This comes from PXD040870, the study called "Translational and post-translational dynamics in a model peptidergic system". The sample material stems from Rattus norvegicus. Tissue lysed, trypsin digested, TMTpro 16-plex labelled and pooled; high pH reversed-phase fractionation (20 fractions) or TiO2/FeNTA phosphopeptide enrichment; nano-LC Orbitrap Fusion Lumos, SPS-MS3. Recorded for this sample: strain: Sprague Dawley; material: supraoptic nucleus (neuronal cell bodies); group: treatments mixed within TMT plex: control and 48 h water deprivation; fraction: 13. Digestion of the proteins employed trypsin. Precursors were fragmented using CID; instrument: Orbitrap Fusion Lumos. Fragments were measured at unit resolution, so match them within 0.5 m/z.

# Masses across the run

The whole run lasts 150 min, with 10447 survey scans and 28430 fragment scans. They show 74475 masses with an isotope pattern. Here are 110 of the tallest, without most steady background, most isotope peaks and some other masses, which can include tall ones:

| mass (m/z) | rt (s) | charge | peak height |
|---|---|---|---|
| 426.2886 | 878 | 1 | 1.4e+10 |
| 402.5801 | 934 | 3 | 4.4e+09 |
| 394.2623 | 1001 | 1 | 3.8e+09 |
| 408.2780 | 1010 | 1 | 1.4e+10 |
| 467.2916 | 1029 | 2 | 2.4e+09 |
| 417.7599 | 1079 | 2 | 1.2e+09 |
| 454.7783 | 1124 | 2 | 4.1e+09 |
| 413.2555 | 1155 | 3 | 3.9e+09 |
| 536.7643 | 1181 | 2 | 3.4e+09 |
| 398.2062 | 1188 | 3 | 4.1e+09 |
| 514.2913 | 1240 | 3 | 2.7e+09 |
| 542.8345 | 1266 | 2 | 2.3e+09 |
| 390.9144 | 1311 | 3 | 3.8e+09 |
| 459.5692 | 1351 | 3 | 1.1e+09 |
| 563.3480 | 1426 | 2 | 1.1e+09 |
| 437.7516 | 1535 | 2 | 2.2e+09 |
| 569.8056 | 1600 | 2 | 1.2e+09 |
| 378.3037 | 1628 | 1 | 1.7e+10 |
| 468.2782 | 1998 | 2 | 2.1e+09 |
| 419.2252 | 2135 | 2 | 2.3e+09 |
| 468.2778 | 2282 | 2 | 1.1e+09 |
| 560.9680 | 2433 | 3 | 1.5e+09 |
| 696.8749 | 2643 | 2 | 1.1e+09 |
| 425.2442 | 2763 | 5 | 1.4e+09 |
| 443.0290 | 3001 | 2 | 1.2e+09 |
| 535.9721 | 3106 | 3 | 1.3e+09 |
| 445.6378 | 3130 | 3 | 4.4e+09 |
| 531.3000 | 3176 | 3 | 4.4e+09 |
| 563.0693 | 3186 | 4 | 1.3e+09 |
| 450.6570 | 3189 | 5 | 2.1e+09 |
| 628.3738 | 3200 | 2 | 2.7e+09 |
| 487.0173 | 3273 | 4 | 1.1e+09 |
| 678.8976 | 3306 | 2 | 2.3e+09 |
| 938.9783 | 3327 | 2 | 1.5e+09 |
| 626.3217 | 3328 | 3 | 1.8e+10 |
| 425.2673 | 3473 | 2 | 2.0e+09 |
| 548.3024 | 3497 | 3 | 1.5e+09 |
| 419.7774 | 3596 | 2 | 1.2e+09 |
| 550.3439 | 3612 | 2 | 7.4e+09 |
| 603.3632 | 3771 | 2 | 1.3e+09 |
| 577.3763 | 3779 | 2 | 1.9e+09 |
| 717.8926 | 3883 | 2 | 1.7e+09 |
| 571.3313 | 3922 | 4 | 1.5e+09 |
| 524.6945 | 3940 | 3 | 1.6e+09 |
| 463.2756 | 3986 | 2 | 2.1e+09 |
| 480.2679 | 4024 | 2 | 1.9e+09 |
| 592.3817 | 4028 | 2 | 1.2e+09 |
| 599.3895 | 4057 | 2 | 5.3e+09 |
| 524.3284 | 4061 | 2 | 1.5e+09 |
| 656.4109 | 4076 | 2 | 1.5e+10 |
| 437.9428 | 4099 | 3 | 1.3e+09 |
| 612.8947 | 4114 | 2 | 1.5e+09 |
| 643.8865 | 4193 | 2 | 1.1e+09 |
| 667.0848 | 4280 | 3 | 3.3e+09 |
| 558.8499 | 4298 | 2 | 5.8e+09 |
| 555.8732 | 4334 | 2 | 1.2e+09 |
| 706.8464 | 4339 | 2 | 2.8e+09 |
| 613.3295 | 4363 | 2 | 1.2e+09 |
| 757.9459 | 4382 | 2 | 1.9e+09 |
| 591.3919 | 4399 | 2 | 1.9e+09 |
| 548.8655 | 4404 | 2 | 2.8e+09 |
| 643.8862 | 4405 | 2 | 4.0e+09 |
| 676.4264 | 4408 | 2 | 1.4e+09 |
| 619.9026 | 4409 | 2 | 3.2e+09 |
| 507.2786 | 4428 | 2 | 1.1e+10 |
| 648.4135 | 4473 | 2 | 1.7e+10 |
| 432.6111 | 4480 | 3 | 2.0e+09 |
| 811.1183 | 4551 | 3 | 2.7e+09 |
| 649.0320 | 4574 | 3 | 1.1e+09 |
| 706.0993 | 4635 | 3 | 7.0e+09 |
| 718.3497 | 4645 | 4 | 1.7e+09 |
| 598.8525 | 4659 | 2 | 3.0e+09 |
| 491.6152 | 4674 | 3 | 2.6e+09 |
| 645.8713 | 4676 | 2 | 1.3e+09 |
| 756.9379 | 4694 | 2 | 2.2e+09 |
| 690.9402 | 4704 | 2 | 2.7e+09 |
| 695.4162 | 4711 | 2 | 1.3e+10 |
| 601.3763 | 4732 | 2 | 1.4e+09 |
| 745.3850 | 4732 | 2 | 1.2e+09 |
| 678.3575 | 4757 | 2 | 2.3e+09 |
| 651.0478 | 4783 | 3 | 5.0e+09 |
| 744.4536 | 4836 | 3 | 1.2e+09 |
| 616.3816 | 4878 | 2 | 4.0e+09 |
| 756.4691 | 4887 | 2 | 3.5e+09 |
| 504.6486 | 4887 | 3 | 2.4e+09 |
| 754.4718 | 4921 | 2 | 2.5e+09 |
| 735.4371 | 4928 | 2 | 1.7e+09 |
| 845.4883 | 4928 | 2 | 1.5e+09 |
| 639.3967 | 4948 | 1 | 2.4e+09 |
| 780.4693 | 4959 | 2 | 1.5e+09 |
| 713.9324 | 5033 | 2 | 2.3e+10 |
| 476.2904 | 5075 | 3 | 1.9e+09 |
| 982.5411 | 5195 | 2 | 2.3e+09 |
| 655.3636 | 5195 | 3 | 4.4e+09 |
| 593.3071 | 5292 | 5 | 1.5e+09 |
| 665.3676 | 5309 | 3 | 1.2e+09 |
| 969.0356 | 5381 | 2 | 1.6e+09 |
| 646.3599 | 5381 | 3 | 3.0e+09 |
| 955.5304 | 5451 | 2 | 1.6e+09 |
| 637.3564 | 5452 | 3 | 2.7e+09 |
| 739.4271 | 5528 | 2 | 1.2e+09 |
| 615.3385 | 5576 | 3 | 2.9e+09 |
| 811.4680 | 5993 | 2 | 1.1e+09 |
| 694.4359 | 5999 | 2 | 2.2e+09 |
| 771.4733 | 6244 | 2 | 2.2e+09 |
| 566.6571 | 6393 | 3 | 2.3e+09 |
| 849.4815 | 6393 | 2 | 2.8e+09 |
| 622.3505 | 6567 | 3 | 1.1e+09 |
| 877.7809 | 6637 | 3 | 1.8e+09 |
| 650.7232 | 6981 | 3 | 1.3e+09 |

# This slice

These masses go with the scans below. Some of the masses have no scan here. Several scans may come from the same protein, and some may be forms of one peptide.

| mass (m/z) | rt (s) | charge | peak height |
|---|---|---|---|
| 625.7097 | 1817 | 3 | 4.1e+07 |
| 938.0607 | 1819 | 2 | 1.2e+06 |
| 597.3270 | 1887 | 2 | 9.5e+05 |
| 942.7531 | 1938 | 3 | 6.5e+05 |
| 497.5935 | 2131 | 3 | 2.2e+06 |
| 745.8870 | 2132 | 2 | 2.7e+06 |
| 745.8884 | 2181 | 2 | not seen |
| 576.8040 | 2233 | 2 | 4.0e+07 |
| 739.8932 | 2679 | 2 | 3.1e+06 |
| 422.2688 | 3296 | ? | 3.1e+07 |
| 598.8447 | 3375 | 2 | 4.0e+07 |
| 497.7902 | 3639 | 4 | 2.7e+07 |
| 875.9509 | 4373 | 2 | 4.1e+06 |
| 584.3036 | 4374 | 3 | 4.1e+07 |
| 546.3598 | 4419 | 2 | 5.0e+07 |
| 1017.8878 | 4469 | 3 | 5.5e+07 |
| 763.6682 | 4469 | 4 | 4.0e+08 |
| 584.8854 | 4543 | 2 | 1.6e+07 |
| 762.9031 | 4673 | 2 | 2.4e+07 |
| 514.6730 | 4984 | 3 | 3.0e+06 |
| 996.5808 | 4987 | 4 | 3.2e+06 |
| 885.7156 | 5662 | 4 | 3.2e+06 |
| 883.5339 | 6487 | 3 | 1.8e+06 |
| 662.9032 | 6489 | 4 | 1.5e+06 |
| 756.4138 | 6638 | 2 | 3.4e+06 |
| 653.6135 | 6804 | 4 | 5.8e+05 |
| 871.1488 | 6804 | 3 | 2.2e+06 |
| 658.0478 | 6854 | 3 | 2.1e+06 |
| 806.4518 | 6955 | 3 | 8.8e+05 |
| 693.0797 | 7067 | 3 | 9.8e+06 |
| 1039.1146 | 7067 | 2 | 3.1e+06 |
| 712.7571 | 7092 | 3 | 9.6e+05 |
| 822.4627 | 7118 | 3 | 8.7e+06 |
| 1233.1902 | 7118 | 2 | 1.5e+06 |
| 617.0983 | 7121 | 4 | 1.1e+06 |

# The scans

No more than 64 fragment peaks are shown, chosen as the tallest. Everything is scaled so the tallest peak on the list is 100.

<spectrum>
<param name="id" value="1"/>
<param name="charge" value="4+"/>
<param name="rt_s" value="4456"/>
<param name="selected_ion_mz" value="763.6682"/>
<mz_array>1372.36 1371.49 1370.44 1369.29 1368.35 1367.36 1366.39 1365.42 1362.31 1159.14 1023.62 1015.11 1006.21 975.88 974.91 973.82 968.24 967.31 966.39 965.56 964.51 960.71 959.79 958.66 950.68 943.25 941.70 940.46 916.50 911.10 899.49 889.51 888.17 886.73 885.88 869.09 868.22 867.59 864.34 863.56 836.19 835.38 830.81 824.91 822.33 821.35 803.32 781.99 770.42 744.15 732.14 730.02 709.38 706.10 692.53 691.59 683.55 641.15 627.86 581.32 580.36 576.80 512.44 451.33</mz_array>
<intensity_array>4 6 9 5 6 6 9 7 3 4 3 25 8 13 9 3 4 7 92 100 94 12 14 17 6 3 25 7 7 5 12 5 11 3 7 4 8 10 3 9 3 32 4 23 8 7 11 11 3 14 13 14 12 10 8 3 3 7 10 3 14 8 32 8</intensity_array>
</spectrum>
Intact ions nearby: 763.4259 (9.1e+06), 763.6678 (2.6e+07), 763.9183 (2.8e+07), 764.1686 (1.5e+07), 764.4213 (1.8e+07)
What each peak is: 451.33 [y1 +K(tmtpro)], 580.36 [y2 +E], 709.38 [y3 +E], 822.33 [y4 +L], 627.86 [y5++ +K(tmtpro)], 950.68 [y10++], 1015.11 [y11++ +E], 1023.62 [b4], 512.44 [b4++], 576.80 [b5++ +E], 706.10 [b7++ +EE], 770.42 [b8++ +E], 835.38 [b9++ +E], 899.49 [b10++ +E], 744.15 [b11+++ +K(tmtpro)], 781.99 [b12+++ +L], 824.91 [b13+++ +E], 941.70 [y10-H2O++], 692.53 [y6++ or y3-NH3], 581.32 [y2 iso1]
Sequences that fit:
1. (tmtpro)-NK(tmtpro)GDEEEEEEK(tmtpro)LEEK(tmtpro) - 0.99

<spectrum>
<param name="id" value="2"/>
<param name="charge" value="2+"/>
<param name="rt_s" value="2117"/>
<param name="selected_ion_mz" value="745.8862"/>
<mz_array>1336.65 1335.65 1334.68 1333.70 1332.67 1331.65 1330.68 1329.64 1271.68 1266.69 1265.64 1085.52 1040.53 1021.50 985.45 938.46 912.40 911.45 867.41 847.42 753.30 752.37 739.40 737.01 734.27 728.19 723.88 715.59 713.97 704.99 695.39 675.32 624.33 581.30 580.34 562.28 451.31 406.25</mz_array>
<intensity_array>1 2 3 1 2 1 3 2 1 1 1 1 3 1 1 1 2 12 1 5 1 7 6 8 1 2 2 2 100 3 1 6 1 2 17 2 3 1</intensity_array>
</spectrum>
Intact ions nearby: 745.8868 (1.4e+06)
What each peak is: 451.31 [y1 +K(tmtpro)], 580.34 [y2 +E], 695.39 [y3 +N(deam)], 752.37 [y4 +G], 739.40 [b4], 911.45 [b6 +GN(deam)], 1040.53 [b7 +E], 737.01 [p-H2O++], 581.30 [y2 iso1], 753.30 [y4 iso1], 912.40 [b6 iso1]
Sequences that fit:
1. (tmtpro)-TM(ox)ADGN(deam)EK(tmtpro) - 0.99

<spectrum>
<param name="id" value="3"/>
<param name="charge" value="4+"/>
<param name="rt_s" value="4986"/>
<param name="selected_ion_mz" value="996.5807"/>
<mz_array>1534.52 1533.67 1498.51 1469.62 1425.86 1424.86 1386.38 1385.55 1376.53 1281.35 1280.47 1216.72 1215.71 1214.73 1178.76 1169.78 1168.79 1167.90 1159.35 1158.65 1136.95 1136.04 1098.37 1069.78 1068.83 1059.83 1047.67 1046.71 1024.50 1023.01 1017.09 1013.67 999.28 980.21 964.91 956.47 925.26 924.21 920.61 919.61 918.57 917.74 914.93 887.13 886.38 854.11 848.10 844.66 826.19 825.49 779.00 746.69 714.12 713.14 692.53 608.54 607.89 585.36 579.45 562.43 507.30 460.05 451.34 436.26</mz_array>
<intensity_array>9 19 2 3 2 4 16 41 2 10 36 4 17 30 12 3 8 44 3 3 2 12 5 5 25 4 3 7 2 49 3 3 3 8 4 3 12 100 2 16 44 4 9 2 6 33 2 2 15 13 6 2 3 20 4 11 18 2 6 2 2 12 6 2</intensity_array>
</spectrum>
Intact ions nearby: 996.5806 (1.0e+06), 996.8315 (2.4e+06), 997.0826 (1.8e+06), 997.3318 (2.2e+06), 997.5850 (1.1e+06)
What each peak is: 451.34 [y1 +K(tmtpro)], 579.45 [y2 +Q], 692.53 [y3 +L], 918.57 [y5 +PE], 460.05 [y5++], 1046.71 [y7 +GA], 1214.73 [y9 +PA], 607.89 [y9++], 1424.86 [y11 +PL], 713.14 [y11++], 825.49 [y13++ +PQ], 746.69 [b6++], 1068.83 [b12++], 1167.90 [b14++ +PT], 1280.47 [b16++ +PQ], 854.11 [b16+++], 1385.55 [b18++ +PL], 1469.62 [b20++ +PA], 1533.67 [b22++ +GA], 1023.01 [b22+++], 1136.04 [b25+++ +PEL], 1178.76 [b26+++ +Q], 562.43 [y2-NH3], 1158.65 [b14-H2O++], 924.21 [b18+++ or y15++], 919.61 [y5 iso1], 1047.67 [y7 iso1], 1215.71 [y9 iso1], 1425.86 [y11 iso1]
Sequences that fit:
1. (tmtpro)-K(tmtpro)K(tmtpro)PGPAPSEETTPTPQPLPAGAPELQK(tmtpro) - 0.99

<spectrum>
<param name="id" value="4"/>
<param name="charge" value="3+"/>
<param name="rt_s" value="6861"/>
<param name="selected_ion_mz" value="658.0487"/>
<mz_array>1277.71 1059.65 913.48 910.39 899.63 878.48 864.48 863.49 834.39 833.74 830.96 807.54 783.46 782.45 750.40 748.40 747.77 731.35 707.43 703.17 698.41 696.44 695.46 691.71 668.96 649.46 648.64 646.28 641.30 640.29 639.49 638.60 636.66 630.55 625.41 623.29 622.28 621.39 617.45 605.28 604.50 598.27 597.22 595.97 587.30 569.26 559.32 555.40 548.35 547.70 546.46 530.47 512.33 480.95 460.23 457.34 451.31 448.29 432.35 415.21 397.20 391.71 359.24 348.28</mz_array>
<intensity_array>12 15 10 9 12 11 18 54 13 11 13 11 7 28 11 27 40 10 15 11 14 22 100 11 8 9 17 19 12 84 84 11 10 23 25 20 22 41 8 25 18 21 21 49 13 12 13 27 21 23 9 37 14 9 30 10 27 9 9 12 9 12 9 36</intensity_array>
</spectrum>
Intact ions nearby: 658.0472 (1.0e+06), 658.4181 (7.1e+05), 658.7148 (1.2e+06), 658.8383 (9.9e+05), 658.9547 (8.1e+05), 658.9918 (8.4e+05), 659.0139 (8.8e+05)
What each peak is: 451.31 [y1 +K(tmtpro)], 695.46 [y3 +PF], 348.28 [y3++], 782.45 [y4 +S], 391.71 [y4++], 913.48 [y5 +M], 457.34 [y5++], 555.40 [y7++ +PV], 668.96 [y9++ +NL], 750.40 [b4], 863.49 [b5 +L], 480.95 [b6++ +P], 1059.65 [b7 +V], 530.47 [b7++], 595.97 [b8++ +M], 1277.71 [b9 +S], 639.49 [b9++], 696.44 [y3 iso1], 783.46 [y4 iso1], 864.48 [b5 iso1]
Sequences that fit:
1. (tmtpro)-TMVNLPVMSPFK(tmtpro) - 0.99

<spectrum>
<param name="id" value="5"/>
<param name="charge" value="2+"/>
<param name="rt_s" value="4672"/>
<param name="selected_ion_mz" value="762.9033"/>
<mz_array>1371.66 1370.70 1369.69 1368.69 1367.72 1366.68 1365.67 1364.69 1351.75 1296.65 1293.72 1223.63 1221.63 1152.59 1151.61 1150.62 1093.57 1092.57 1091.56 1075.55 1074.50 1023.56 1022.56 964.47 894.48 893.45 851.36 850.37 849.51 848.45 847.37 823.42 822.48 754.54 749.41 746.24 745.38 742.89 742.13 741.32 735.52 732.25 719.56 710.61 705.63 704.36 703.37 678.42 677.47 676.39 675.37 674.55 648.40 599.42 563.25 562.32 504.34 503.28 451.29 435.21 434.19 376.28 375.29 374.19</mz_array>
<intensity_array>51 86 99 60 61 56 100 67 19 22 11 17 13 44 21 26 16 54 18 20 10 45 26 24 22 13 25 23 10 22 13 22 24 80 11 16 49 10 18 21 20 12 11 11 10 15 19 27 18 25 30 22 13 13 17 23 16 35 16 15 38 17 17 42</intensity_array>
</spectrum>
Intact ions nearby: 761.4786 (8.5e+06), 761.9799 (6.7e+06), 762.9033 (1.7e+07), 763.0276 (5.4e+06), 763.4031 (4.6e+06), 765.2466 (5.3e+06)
What each peak is: 374.19 [y4], 503.28 [y5 +E], 703.37 [y7 +AE], 850.37 [y8 +F], 1091.56 [y10 +QL], 434.19 [b1 +(tmtpro)-E], 562.32 [b2 +Q], 675.37 [b3 +L], 822.48 [b4 +F], 893.45 [b5 +A], 1022.56 [b6 +E], 1074.50 [y10-NH3], 435.21 [b1 iso1]
Sequences that fit:
1. (tmtpro)-EQLFAEEAGAR - 0.99

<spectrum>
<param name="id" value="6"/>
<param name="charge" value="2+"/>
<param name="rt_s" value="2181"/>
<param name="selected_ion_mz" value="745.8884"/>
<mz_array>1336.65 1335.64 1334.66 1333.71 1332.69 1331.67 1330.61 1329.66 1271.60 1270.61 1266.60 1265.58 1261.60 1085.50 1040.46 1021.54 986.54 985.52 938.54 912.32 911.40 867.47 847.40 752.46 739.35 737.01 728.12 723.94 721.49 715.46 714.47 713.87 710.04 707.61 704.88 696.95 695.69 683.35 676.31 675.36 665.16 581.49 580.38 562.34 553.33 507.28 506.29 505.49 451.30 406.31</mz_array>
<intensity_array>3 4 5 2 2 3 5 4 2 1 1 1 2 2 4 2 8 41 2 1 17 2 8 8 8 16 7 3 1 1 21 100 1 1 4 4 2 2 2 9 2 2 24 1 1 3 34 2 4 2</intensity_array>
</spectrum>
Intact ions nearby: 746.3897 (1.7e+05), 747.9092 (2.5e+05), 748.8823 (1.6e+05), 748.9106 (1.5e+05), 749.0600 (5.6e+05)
The same precursor as scan 2. Shared peaks include scan 2's b4, b6, b7, y1, y2 and y4.
What each peak is: 451.30 [y1 +K(tmtpro)], 580.38 [y2 +E], 752.46 [y4 +GN(deam)], 867.47 [y5 +D], 739.35 [b4], 911.40 [b6 +GN(deam)], 1040.46 [b7 +E], 737.01 [p-H2O++], 581.49 [y2 iso1], 912.32 [b6 iso1]
Sequences that fit:
1. (tmtpro)-TM(ox)ADGN(deam)EK(tmtpro) - 0.99

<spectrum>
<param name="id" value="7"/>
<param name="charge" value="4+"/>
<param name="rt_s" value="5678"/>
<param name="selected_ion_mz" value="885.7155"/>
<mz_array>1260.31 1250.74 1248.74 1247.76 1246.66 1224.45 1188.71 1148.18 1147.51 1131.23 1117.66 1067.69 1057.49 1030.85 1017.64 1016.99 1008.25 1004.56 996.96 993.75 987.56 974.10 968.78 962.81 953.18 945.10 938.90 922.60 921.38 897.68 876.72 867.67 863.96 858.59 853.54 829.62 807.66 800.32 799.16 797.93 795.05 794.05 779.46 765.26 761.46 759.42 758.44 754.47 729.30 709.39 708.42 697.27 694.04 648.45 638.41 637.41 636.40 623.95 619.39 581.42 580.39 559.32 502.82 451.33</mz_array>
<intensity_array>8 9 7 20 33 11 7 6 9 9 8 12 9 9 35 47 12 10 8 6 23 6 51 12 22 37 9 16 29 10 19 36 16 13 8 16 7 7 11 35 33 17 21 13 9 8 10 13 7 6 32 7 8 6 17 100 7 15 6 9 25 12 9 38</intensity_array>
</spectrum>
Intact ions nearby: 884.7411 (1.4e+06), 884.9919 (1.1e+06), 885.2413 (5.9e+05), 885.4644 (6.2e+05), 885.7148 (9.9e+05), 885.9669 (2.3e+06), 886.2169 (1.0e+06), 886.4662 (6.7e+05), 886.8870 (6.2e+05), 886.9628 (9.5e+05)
What each peak is: 451.33 [y1 +K(tmtpro)], 580.39 [y2 +E], 637.41 [y3 +G], 708.42 [y4 +A], 779.46 [y5 +A], 754.47 [y13++], 648.45 [b3 +(tmtpro)-DVE], 761.46 [b4 +L], 1004.56 [b6 +NE], 1117.66 [b7 +L], 1246.66 [b8 +E], 953.18 [b11++ +PEK(tmtpro)], 1016.99 [b12++ +Q], 1131.23 [b14++ +PM], 1188.71 [b15++ +N(deam)], 1224.45 [b16++ +A], 619.39 [y3-H2O], 1250.74 [b17-H2O++], 1008.25 [b12-H2O++ or y23+++], 1147.51 [y17++ or y10-NH3], 581.42 [y2 iso1], 638.41 [y3 iso1], 709.39 [y4 iso1], 1247.76 [b8 iso1]
Sequences that fit:
1. (tmtpro)-DVELNELEPEK(tmtpro)QPMN(deam)AADGAAAGEK(tmtpro) - 0.90

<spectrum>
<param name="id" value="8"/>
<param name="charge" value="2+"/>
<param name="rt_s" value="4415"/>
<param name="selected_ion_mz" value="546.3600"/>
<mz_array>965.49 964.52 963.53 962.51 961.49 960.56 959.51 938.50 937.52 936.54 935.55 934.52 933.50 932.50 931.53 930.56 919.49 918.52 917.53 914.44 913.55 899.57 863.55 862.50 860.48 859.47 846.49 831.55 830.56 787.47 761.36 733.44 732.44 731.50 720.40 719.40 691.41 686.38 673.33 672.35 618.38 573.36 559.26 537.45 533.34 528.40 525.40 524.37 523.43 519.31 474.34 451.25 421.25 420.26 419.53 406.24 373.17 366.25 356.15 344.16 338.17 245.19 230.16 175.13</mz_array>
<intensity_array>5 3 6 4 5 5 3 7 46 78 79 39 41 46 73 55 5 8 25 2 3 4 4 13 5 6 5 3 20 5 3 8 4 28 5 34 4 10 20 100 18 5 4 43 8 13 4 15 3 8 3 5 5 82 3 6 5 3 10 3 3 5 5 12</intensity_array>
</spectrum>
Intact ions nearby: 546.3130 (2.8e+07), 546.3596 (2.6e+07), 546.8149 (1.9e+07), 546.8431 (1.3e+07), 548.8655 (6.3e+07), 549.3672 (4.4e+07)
What each peak is: 175.13 [y1 +R], 474.34 [y4 +LVS], 573.36 [y5 +V], 686.38 [y6 +L], 406.24 [b1 +(tmtpro)-T], 519.31 [b2 +L], 618.38 [b3 +V], 731.50 [b4 +L], 830.56 [b5 +V], 917.53 [b6 +S], 245.19 [y2-NH3], 899.57 [b6-H2O], 537.45 [p-H2O++], 732.44 [b4 iso1], 831.55 [b5 iso1], 918.52 [b6 iso1]
Sequences that fit:
1. (tmtpro)-TLVLVSR - 0.90

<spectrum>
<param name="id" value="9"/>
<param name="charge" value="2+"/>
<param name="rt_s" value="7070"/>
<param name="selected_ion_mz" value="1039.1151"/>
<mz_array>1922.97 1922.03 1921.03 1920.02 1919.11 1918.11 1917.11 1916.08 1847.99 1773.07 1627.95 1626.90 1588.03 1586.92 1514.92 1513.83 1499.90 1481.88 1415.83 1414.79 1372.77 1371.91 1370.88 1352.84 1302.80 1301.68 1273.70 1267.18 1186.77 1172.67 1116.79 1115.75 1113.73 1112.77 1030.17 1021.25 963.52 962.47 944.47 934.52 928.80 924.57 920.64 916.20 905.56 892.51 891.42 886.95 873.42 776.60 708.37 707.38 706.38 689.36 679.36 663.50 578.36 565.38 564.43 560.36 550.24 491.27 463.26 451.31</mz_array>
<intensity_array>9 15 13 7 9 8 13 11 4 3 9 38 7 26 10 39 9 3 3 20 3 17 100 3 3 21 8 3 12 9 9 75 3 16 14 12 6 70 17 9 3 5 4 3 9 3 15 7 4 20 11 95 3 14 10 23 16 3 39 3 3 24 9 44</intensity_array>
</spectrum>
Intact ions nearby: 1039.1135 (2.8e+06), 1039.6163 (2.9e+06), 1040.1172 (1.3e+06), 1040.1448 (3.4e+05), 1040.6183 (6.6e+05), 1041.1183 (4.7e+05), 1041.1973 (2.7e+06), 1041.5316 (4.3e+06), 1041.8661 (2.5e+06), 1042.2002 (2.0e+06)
What each peak is: 451.31 [y1 +K(tmtpro)], 564.43 [y2 +I], 663.50 [y3 +V], 776.60 [y4 +L], 905.56 [y5 +E], 1115.75 [y7 +PL], 1186.77 [y8 +A], 1370.88 [y10 +PS], 1499.90 [y11 +E], 1586.92 [y12 +S], 491.27 [b1 +(tmtpro)-W], 578.36 [b2 +S], 707.38 [b3 +E], 891.42 [b5 +PS], 962.47 [b6 +A], 1172.67 [b8 +PL], 1301.68 [b9 +E], 1414.79 [b10 +L], 1513.83 [b11 +V], 1626.90 [b12 +I], 1352.84 [y10-H2O], 1481.88 [y11-H2O], 560.36 [b2-H2O], 689.36 [b3-H2O], 873.42 [b5-H2O], 944.47 [b6-H2O], 463.26 [a1], 550.24 [a2], 679.36 [a3], 934.52 [a6], 1030.17 [p-H2O++], 565.38 [y2 iso1], 708.37 [b3 iso1], 892.51 [b5 iso1], 963.52 [b6 iso1], 1116.79 [y7 iso1], 1302.80 [b9 iso1], 1371.91 [y10 iso1], 1415.83 [b10 iso1], 1514.92 [b11 iso1], 1588.03 [y12 iso1], 1627.95 [b12 iso1]
Sequences that fit:
1. (tmtpro)-WSEPSAPLELVIK(tmtpro) - 0.99

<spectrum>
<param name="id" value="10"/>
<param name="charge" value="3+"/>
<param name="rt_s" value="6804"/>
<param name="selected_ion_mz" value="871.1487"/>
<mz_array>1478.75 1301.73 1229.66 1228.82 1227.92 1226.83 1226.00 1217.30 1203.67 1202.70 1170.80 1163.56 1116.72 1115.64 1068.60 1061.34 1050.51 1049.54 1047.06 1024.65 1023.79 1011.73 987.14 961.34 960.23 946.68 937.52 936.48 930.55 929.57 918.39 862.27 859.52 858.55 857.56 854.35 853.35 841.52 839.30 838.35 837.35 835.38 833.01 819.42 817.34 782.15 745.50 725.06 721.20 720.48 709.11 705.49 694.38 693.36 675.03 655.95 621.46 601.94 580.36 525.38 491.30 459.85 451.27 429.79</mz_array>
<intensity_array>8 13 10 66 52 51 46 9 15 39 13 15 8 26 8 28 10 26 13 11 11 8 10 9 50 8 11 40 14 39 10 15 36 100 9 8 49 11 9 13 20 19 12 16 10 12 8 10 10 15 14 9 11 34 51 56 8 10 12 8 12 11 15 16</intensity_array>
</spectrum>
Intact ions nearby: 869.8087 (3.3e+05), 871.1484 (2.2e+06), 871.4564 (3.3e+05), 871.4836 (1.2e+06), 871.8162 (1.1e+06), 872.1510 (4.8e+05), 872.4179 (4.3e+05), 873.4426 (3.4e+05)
What each peak is: 858.55 [y5], 429.79 [y5++], 929.57 [y6 +A], 1115.64 [y7 +W], 1202.70 [y8 +S], 601.94 [y8++], 1301.73 [y9 +V], 725.06 [y10++ +F], 782.15 [y11++ +N], 960.23 [y15++], 1061.34 [y17++ +SD], 491.30 [b1 +(tmtpro)-W], 693.36 [b3 +SD], 837.35 [b5 +GS], 936.48 [b6 +V], 1049.54 [b7 +I], 1163.56 [b8 +N], 655.95 [b9++ +F], 705.49 [b10++ +V], 1170.80 [b16++], 841.52 [y5-NH3], 819.42 [b5-H2O], 918.39 [b6-H2O], 1478.75 [b11-H2O], 833.01 [b12-H2O++], 694.38 [b3 iso1], 838.35 [b5 iso1], 859.52 [y5 iso1], 930.55 [y6 iso1], 937.52 [b6 iso1], 1050.51 [b7 iso1], 1116.72 [y7 iso1], 1203.67 [y8 iso1]
Sequences that fit:
1. (tmtpro)-WSDGSVINFVSWAPGK(tmtpro)PR - 0.99

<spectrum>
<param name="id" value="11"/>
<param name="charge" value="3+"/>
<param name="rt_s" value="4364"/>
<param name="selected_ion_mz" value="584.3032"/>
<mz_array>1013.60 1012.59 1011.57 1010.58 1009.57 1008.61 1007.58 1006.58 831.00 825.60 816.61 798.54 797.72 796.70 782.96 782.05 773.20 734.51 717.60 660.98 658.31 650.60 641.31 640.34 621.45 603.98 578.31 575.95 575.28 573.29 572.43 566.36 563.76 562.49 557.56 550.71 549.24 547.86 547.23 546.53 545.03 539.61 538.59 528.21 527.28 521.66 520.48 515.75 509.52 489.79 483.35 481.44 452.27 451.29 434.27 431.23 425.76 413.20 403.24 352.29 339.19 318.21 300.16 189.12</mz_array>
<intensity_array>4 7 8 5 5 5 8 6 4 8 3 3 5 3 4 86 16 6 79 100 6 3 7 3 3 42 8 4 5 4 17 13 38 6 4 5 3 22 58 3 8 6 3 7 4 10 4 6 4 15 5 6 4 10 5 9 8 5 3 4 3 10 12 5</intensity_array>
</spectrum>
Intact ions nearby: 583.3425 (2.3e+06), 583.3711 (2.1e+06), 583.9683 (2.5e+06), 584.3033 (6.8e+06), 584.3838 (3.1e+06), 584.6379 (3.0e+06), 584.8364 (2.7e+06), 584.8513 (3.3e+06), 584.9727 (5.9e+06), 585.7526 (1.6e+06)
What each peak is: 451.29 [y1 +K(tmtpro)], 566.36 [y2 +D], 489.79 [y5++ +QFH], 547.23 [y6++ +D], 603.98 [y7++ +L], 660.98 [y8++ +N], 717.60 [y9++ +L], 782.05 [y10++ +E], 521.66 [y10+++], 825.60 [y11++ +S], 189.12 [b2 +TS], 318.21 [b3 +E], 431.23 [b4 +L], 658.31 [b6 +NL], 300.16 [b3-H2O], 413.20 [b4-H2O], 527.28 [b5-H2O], 528.21 [b5-NH3], 773.20 [b7 or y10-H2O++]
Sequences that fit:
1. TSELNLDQFHDK(tmtpro) - 0.99

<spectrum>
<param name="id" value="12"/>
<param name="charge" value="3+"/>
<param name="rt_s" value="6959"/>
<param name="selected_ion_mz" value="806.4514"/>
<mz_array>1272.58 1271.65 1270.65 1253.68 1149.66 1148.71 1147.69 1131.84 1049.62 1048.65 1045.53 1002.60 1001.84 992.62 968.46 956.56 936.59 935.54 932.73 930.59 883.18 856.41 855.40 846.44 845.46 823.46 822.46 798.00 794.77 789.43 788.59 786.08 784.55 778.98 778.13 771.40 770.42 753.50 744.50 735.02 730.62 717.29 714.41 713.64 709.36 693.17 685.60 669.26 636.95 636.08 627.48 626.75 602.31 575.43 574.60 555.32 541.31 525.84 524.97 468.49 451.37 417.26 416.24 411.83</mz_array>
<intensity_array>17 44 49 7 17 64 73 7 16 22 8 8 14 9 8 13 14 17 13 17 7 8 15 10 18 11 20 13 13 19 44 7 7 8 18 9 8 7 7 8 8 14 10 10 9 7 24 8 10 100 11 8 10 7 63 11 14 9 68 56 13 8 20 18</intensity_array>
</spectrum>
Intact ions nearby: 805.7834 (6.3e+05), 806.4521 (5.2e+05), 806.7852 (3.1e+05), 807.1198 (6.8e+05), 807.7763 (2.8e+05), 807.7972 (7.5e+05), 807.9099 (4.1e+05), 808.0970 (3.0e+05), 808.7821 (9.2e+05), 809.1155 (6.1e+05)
What each peak is: 416.24 [y3 +LQR], 602.31 [y5 +N(deam)A], 717.29 [y6 +D], 845.46 [y7 +Q], 1045.53 [y9 +SI], 1270.65 [y11 +PQ], 636.08 [y11++], 685.60 [y12++ +V], 555.32 [b2 +(tmtpro)-SY], 709.36 [b4 +PG], 822.46 [b5 +L], 935.54 [b6 +L], 468.49 [b6++], 1048.65 [b7 +I], 524.97 [b7++], 1147.69 [b8 +V], 574.60 [b8++], 730.62 [b11++ +PQS], 1001.84 [b16++], 1253.68 [y11-NH3], 626.75 [y11-H2O++], 778.13 [b12-H2O++], 992.62 [b16-H2O++], 417.26 [y3 iso1], 823.46 [b5 iso1], 846.44 [y7 iso1], 1049.62 [b7 iso1], 1148.71 [b8 iso1], 1271.65 [y11 iso1]
Sequences that fit:
1. (tmtpro)-SYPGLLIVPQSIQDN(deam)ALQR - 0.90

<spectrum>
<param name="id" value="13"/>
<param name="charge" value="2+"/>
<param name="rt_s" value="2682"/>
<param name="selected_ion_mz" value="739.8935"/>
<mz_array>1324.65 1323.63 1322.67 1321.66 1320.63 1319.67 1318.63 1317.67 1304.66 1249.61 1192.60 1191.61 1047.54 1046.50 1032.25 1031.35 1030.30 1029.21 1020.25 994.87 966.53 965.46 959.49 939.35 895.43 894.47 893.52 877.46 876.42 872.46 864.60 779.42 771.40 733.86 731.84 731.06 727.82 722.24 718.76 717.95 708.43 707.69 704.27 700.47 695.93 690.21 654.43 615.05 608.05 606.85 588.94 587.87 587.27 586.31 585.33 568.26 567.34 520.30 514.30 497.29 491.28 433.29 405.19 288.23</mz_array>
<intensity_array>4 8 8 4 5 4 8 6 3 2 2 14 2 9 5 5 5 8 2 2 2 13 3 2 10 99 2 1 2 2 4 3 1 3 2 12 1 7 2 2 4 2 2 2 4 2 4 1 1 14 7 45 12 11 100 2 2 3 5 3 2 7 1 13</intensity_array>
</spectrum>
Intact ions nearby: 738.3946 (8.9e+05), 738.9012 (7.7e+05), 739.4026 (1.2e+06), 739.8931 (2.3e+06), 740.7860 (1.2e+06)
What each peak is: 288.23 [y2 +LR], 514.30 [y4 +PE], 585.33 [y5 +A], 959.49 [y9], 1046.50 [y10 +S], 433.29 [b1 +(tmtpro)-Q], 520.30 [b2 +S], 708.43 [b4 +ST], 779.42 [b5 +A], 894.47 [b6 +D], 965.46 [b7 +A], 1191.61 [b9 +PE], 1304.66 [b10 +L], 497.29 [y4-NH3], 567.34 [y5-H2O], 568.26 [y5-NH3], 876.42 [b6-H2O], 731.06 [p-H2O++], 586.31 [y5 iso1], 895.43 [b6 iso1], 966.53 [b7 iso1], 1047.54 [y10 iso1], 1192.60 [b9 iso1]
Sequences that fit:
1. (tmtpro)-QSSTADAPELR - 0.99

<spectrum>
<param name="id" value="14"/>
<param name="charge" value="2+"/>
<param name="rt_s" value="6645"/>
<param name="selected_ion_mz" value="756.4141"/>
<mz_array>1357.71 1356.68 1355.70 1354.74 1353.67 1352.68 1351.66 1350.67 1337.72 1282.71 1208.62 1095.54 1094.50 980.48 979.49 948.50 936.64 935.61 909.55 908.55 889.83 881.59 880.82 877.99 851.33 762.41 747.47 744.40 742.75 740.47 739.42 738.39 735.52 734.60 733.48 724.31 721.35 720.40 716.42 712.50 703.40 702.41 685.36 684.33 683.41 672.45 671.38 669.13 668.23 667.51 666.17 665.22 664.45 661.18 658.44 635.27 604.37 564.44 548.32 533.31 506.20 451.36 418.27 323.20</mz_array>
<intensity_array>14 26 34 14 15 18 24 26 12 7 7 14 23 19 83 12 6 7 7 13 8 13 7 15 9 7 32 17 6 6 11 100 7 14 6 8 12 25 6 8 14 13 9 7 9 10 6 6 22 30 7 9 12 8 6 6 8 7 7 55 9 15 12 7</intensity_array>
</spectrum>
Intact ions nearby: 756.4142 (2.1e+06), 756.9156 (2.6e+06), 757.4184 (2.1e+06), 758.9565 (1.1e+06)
What each peak is: 564.44 [y4], 851.33 [y6 +TW], 908.55 [y7 +G], 979.49 [y8 +A], 1094.50 [y9 +N(deam)], 418.27 [b1 +(tmtpro)-L], 533.31 [b2 +N(deam)], 604.37 [b3 +A], 661.18 [b4 +G], 762.41 [b5 +T], 948.50 [b6 +W], 1208.62 [b8 +FL], 1337.72 [b9 +E], 733.48 [y5-NH3], 744.40 [b5-H2O], 747.47 [p-H2O++], 909.55 [y7 iso1], 980.48 [y8 iso1]
Sequences that fit:
1. (tmtpro)-LN(deam)AGTWFLER - 0.99

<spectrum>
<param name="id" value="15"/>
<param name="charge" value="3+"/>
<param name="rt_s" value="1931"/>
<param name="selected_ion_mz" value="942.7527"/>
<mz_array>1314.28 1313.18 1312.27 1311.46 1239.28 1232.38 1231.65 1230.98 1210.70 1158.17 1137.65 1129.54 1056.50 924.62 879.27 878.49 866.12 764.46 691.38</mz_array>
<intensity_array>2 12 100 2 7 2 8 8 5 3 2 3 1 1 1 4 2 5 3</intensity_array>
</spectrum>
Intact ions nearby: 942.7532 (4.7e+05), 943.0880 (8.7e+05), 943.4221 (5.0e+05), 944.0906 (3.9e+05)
What each peak is: none made
Sequences that fit: not identified

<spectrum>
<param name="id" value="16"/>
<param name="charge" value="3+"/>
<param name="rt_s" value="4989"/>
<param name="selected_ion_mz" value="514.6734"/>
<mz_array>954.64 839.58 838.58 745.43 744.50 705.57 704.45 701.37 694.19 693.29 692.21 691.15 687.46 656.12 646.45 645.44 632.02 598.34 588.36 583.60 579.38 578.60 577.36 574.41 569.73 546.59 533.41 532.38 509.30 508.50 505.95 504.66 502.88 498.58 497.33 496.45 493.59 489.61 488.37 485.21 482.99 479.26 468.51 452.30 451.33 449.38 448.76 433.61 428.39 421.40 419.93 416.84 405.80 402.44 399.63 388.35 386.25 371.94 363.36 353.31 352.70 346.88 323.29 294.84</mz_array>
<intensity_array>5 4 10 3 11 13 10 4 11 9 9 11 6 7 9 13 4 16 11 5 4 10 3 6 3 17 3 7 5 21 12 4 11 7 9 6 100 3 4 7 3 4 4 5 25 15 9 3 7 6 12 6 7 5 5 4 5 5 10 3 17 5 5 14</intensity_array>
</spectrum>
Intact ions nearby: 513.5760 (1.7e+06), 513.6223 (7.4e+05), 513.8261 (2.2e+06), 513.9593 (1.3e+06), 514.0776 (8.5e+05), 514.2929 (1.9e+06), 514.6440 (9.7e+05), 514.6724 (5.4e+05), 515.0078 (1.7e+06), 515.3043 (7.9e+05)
What each peak is: 451.33 [y1 +K(tmtpro)], 588.36 [y2 +H], 294.84 [y2++], 701.37 [y3 +I], 428.39 [y5++ +GP], 574.41 [b3 +(tmtpro)-GLV], 687.46 [b4 +L], 744.50 [b5 +G], 954.64 [b7 +PI], 546.59 [b8++ +H], 452.30 [y1 iso1], 745.43 [b5 iso1]
Sequences that fit:
1. (tmtpro)-GLVLGPIHK(tmtpro) - 0.80

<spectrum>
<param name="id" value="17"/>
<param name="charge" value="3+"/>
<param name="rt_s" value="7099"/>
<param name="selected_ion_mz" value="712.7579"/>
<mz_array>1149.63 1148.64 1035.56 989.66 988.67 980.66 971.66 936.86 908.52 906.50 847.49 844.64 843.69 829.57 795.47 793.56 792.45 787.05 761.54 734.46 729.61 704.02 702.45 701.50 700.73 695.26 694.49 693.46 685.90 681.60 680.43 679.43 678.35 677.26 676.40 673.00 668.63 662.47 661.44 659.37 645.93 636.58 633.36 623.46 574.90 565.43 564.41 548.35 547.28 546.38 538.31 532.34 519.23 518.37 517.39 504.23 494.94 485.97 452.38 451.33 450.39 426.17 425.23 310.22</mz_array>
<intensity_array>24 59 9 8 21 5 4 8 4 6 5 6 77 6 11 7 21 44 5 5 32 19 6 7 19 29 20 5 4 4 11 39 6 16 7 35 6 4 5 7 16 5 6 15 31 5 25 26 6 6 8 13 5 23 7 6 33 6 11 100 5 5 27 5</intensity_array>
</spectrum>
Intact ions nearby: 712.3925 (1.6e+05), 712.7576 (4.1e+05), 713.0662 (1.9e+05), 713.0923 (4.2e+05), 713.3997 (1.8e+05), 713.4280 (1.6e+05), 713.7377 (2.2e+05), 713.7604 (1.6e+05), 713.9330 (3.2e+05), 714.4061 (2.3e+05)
What each peak is: 451.33 [y1 +K(tmtpro)], 564.41 [y2 +I], 679.43 [y3 +D], 988.67 [y6 +PVL], 494.94 [y6++], 532.34 [b2 +(tmtpro)-NL], 1035.56 [b6], 518.37 [b6++], 1148.64 [b7 +L], 574.90 [b7++], 623.46 [b8++ +P], 729.61 [b10++ +VL], 787.05 [b11++ +D], 843.69 [b12++ +I], 546.38 [y2-H2O], 661.44 [y3-H2O], 673.00 [b9++ or y9++], 792.45 [b4 or y4], 452.38 [y1 iso1], 565.43 [y2 iso1], 680.43 [y3 iso1], 989.66 [y6 iso1], 1149.63 [b7 iso1]
Sequences that fit:
1. (tmtpro)-NLPYQDLPVLDIK(tmtpro) - 0.99

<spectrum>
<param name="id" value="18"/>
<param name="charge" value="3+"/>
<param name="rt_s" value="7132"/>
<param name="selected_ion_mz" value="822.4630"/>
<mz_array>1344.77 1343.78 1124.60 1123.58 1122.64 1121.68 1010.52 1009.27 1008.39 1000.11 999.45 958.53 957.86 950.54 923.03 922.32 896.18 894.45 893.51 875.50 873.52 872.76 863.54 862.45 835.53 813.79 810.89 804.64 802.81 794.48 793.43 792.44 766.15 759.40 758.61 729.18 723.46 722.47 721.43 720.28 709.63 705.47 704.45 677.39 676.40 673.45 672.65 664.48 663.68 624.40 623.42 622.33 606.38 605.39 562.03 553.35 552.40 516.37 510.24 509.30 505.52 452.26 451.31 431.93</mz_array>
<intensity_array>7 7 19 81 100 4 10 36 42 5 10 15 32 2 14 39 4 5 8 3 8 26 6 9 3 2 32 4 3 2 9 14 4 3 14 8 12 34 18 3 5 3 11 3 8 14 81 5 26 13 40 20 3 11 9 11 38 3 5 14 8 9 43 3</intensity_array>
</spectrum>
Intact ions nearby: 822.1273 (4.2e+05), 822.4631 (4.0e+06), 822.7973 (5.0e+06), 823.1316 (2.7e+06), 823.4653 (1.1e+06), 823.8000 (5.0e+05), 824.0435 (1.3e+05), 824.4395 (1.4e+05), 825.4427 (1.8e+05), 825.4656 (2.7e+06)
What each peak is: 451.31 [y1 +K(tmtpro)], 552.40 [y2 +T], 623.42 [y3 +A], 722.47 [y4 +V], 835.53 [y5 +I], 950.54 [y6 +D], 1343.78 [y10], 672.65 [y10++], 729.18 [y11++ +L], 676.40 [b4], 862.45 [b5 +W], 1122.64 [b7 +FL], 562.03 [b7++], 758.61 [b11++], 872.76 [b13++ +DI], 922.32 [b14++ +V], 957.86 [b15++ +A], 1008.39 [b16++ +T], 704.45 [y4-H2O], 605.39 [b3 or y3-H2O], 452.26 [y1 iso1], 553.35 [y2 iso1], 624.40 [y3 iso1], 677.39 [b4 iso1], 723.46 [y4 iso1], 1123.58 [b7 iso1], 1344.77 [y10 iso1]
Sequences that fit:
1. (tmtpro)-GQN(deam)AWFLPPQADIVATK(tmtpro) - 0.85
2. (tmtpro)-GQ(deam)NAWFLPPQADIVATK(tmtpro) - 0.10

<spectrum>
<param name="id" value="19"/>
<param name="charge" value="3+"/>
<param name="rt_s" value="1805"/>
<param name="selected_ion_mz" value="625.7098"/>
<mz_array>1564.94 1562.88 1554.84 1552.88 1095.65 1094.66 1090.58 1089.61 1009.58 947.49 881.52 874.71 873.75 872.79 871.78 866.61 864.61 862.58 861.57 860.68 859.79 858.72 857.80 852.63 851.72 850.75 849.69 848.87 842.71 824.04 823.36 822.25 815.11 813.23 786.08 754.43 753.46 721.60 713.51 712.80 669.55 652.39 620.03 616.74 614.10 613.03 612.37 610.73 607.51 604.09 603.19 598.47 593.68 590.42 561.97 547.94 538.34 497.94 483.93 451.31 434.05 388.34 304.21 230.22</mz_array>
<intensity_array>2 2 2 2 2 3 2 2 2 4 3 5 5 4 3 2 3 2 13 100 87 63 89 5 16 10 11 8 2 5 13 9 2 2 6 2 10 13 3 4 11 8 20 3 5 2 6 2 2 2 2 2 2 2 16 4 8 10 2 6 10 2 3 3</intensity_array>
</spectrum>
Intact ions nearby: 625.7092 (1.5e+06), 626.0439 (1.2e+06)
What each peak is: 451.31 [y1 +K(tmtpro)], 538.34 [y2 +S], 652.39 [y3 +N], 753.46 [y4 +T], 881.52 [y5 +Q], 1009.58 [y6 +Q], 721.60 [y7++ +K(tmtpro)], 866.61 [b2 +(tmtpro)-EK(tmtpro)], 434.05 [b2++], 497.94 [b3++ +Q], 561.97 [b4++ +Q], 612.37 [b5++ +T], 669.55 [b6++ +N], 620.03 [p-H2O+++], 754.43 [y4 iso1]
Sequences that fit:
1. (tmtpro)-EK(tmtpro)QQTNSK(tmtpro) - 0.99

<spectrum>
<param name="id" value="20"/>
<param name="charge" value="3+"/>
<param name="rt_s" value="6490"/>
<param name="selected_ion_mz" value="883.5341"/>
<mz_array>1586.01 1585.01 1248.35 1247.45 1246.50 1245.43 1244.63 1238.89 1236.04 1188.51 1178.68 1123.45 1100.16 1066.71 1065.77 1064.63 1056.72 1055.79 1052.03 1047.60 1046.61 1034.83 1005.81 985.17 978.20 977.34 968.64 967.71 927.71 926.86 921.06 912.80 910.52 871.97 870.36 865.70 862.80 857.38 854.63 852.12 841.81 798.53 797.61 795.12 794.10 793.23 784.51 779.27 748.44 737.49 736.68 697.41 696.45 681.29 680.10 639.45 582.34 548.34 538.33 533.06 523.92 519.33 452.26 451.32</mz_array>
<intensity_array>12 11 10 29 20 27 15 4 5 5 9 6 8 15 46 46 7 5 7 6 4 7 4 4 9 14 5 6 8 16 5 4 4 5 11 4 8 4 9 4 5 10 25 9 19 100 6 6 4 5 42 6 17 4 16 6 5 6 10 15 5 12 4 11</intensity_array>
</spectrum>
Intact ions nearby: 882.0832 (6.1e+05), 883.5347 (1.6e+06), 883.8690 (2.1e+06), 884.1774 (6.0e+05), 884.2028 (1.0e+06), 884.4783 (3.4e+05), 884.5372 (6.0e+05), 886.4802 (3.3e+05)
What each peak is: 451.32 [y1 +K(tmtpro)], 538.33 [y2 +S], 639.45 [y3 +T], 696.45 [y4 +G], 797.61 [y5 +T], 910.52 [y6 +L], 967.71 [y7 +G], 1064.63 [y8 +P], 533.06 [y8++], 1065.77 [y18++], 1123.45 [y19++ +D], 519.33 [b2 +(tmtpro)-VD], 680.10 [b10++], 736.68 [b11++ +L], 1585.01 [b12 +L], 793.23 [b12++], 841.81 [b13++ +P], 870.36 [b14++ +G], 926.86 [b15++ +L], 977.34 [b16++ +T], 1005.81 [b17++ +G], 1046.61 [y8-H2O], 452.26 [y1 iso1], 697.41 [y4 iso1], 798.53 [y5 iso1], 1586.01 [b12 iso1]
Sequences that fit:
1. (tmtpro)-VDASTRPTILLLPGLTGTSK(tmtpro) - 0.99

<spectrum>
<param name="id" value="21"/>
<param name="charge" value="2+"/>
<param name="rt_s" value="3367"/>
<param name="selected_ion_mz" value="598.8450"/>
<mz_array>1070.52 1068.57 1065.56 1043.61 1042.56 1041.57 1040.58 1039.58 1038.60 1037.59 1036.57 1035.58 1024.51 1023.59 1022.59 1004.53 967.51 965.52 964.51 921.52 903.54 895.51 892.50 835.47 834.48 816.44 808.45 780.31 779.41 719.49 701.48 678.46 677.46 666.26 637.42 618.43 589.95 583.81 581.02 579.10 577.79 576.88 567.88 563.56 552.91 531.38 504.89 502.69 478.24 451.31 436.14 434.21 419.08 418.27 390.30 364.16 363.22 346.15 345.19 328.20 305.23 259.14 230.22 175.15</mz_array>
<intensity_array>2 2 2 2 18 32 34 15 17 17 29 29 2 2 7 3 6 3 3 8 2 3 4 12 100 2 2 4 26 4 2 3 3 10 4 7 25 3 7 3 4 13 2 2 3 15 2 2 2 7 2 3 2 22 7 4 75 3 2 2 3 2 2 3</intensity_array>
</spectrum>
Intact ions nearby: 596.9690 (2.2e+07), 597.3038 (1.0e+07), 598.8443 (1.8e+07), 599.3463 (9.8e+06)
What each peak is: 175.15 [y1 +R], 363.22 [y3 +ST], 666.26 [y6 +STD], 779.41 [y7 +L], 418.27 [b1 +(tmtpro)-L], 531.38 [b2 +L], 618.43 [b3 +S], 719.49 [b4 +T], 834.48 [b5 +D], 921.52 [b6 +S], 1022.59 [b7 +T], 259.14 [y2-NH3], 345.19 [y3-H2O], 346.15 [y3-NH3], 701.48 [b4-H2O], 816.44 [b5-H2O], 903.54 [b6-H2O], 1004.53 [b7-H2O], 589.95 [p-H2O++], 364.16 [y3 iso1], 419.08 [b1 iso1], 780.31 [y7 iso1], 835.47 [b5 iso1], 1023.59 [b7 iso1]
Sequences that fit:
1. (tmtpro)-LLSTDSTR - 0.99

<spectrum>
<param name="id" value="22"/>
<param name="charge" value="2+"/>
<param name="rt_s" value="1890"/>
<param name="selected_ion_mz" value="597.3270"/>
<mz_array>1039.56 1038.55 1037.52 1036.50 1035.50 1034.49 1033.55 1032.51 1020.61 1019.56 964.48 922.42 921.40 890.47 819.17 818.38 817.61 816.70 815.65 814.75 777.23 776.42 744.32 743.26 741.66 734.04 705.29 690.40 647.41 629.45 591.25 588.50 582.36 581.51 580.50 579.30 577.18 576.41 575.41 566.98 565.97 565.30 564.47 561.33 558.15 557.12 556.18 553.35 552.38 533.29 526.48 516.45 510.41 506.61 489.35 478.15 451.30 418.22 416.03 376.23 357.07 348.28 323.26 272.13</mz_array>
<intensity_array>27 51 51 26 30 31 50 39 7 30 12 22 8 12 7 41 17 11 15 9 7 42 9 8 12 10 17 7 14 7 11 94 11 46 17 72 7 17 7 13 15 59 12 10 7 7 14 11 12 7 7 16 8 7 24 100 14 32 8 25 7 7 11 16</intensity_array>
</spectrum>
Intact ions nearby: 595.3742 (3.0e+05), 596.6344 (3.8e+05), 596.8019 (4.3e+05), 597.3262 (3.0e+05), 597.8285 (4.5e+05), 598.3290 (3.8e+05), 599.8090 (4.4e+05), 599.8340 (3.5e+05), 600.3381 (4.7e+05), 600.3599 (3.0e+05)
What each peak is: 418.22 [y3 +NER], 705.29 [y6 +SAE], 818.38 [y7 +I], 376.23 [b1 +(tmtpro)-A], 489.35 [b2 +I], 576.41 [b3 +S], 647.41 [b4 +A], 776.42 [b5 +E], 890.47 [b6 +N], 1019.56 [b7 +E], 629.45 [b4-H2O], 348.28 [a1], 588.50 [p-H2O++], 777.23 [b5 iso1], 1020.61 [b7 iso1]
Sequences that fit:
1. (tmtpro)-AISAENER - 0.99

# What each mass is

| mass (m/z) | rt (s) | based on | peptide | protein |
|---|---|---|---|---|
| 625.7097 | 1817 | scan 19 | (tmtpro)-EK(tmtpro)QQTNSK(tmtpro) | Ahcyl1 |
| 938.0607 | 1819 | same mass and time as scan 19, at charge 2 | (tmtpro)-EK(tmtpro)QQTNSK(tmtpro) | Ahcyl1 |
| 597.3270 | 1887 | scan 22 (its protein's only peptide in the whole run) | (tmtpro)-AISAENER | Dync2i1 (rests on one peptide) |
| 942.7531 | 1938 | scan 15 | unknown | - |
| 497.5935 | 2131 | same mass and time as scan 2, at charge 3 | (tmtpro)-TM(ox)ADGN(deam)EK(tmtpro) | Ywhah |
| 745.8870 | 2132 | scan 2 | (tmtpro)-TM(ox)ADGN(deam)EK(tmtpro) | Ywhah |
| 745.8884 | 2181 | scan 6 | (tmtpro)-TM(ox)ADGN(deam)EK(tmtpro) | Ywhah |
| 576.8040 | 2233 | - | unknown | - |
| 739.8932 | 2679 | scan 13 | (tmtpro)-QSSTADAPELR | Phkb |
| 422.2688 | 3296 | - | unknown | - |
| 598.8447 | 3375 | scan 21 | (tmtpro)-LLSTDSTR | Slc3a2 |
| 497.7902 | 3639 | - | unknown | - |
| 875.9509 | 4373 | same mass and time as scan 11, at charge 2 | TSELNLDQFHDK(tmtpro) | Canx |
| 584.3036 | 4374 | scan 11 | TSELNLDQFHDK(tmtpro) | Canx |
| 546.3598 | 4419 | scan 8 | (tmtpro)-TLVLVSR | Sbf1 |
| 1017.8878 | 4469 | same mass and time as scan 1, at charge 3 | (tmtpro)-NK(tmtpro)GDEEEEEEK(tmtpro)LEEK(tmtpro) | Canx |
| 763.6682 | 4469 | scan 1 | (tmtpro)-NK(tmtpro)GDEEEEEEK(tmtpro)LEEK(tmtpro) | Canx |
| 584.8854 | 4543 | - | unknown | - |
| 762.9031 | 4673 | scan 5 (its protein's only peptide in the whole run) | (tmtpro)-EQLFAEEAGAR | Vwa1 (rests on one peptide) |
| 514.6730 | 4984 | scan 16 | (tmtpro)-GLVLGPIHK(tmtpro) (uncertain) | Slc3a2, if the peptide is right |
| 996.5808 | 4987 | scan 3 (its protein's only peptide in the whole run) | (tmtpro)-K(tmtpro)K(tmtpro)PGPAPSEETTPTPQPLPAGAPELQK(tmtpro) | Cracd (rests on one peptide) |
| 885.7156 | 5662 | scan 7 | (tmtpro)-DVELNELEPEK(tmtpro)QPMN(deam)AADGAAAGEK(tmtpro) | Slc3a2 |
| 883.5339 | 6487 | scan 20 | (tmtpro)-VDASTRPTILLLPGLTGTSK(tmtpro) | Abhd3 |
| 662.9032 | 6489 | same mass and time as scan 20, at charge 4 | (tmtpro)-VDASTRPTILLLPGLTGTSK(tmtpro) | Abhd3 |
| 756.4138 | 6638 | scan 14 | (tmtpro)-LN(deam)AGTWFLER | Gdpd2 |
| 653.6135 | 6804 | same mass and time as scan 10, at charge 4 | (tmtpro)-WSDGSVINFVSWAPGK(tmtpro)PR | Mrc2 |
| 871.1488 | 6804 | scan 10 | (tmtpro)-WSDGSVINFVSWAPGK(tmtpro)PR | Mrc2 |
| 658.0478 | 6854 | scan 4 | (tmtpro)-TMVNLPVMSPFK(tmtpro) | Itpka |
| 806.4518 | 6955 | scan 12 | (tmtpro)-SYPGLLIVPQSIQDN(deam)ALQR | Sbf1 |
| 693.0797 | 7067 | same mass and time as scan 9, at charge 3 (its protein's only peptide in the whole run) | (tmtpro)-WSEPSAPLELVIK(tmtpro) | Igsf1 (rests on one peptide) |
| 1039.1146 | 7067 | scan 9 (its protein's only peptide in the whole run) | (tmtpro)-WSEPSAPLELVIK(tmtpro) | Igsf1 (rests on one peptide) |
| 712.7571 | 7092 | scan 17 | (tmtpro)-NLPYQDLPVLDIK(tmtpro) | Gdpd2 |
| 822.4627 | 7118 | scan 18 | (tmtpro)-GQN(deam)AWFLPPQADIVATK(tmtpro) (site uncertain) | Slc3a2 |
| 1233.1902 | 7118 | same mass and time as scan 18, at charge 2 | (tmtpro)-GQN(deam)AWFLPPQADIVATK(tmtpro) (site uncertain) | Slc3a2 |
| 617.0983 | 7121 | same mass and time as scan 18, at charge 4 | (tmtpro)-GQN(deam)AWFLPPQADIVATK(tmtpro) (site uncertain) | Slc3a2 |

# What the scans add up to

- Scans 1 and 11: 2 peptides of Calnexin (Canx, P35565). These scans cover residues 172-183 and 536-550 of its 591 residues.
- Scans 7, 18 and 21: 3 peptides of Amino acid transporter heavy chain SLC3A2 (Slc3a2, Q794F9). These scans cover residues 11-35, 207-223 and 490-497 of its 527 residues. Scan 16 may belong here too.
- Scans 8 and 12: 2 peptides of SET binding factor 1 (Sbf1, M0RAP5). These scans cover residues 132-138 and 1164-1182 of its 1893 residues.
- Scans 14 and 17: 2 peptides of Glycerophosphodiester phosphodiesterase domain containing 2 (Gdpd2, A0ABK0LW95). These scans cover residues 304-313 and 424-436 of its 578 residues.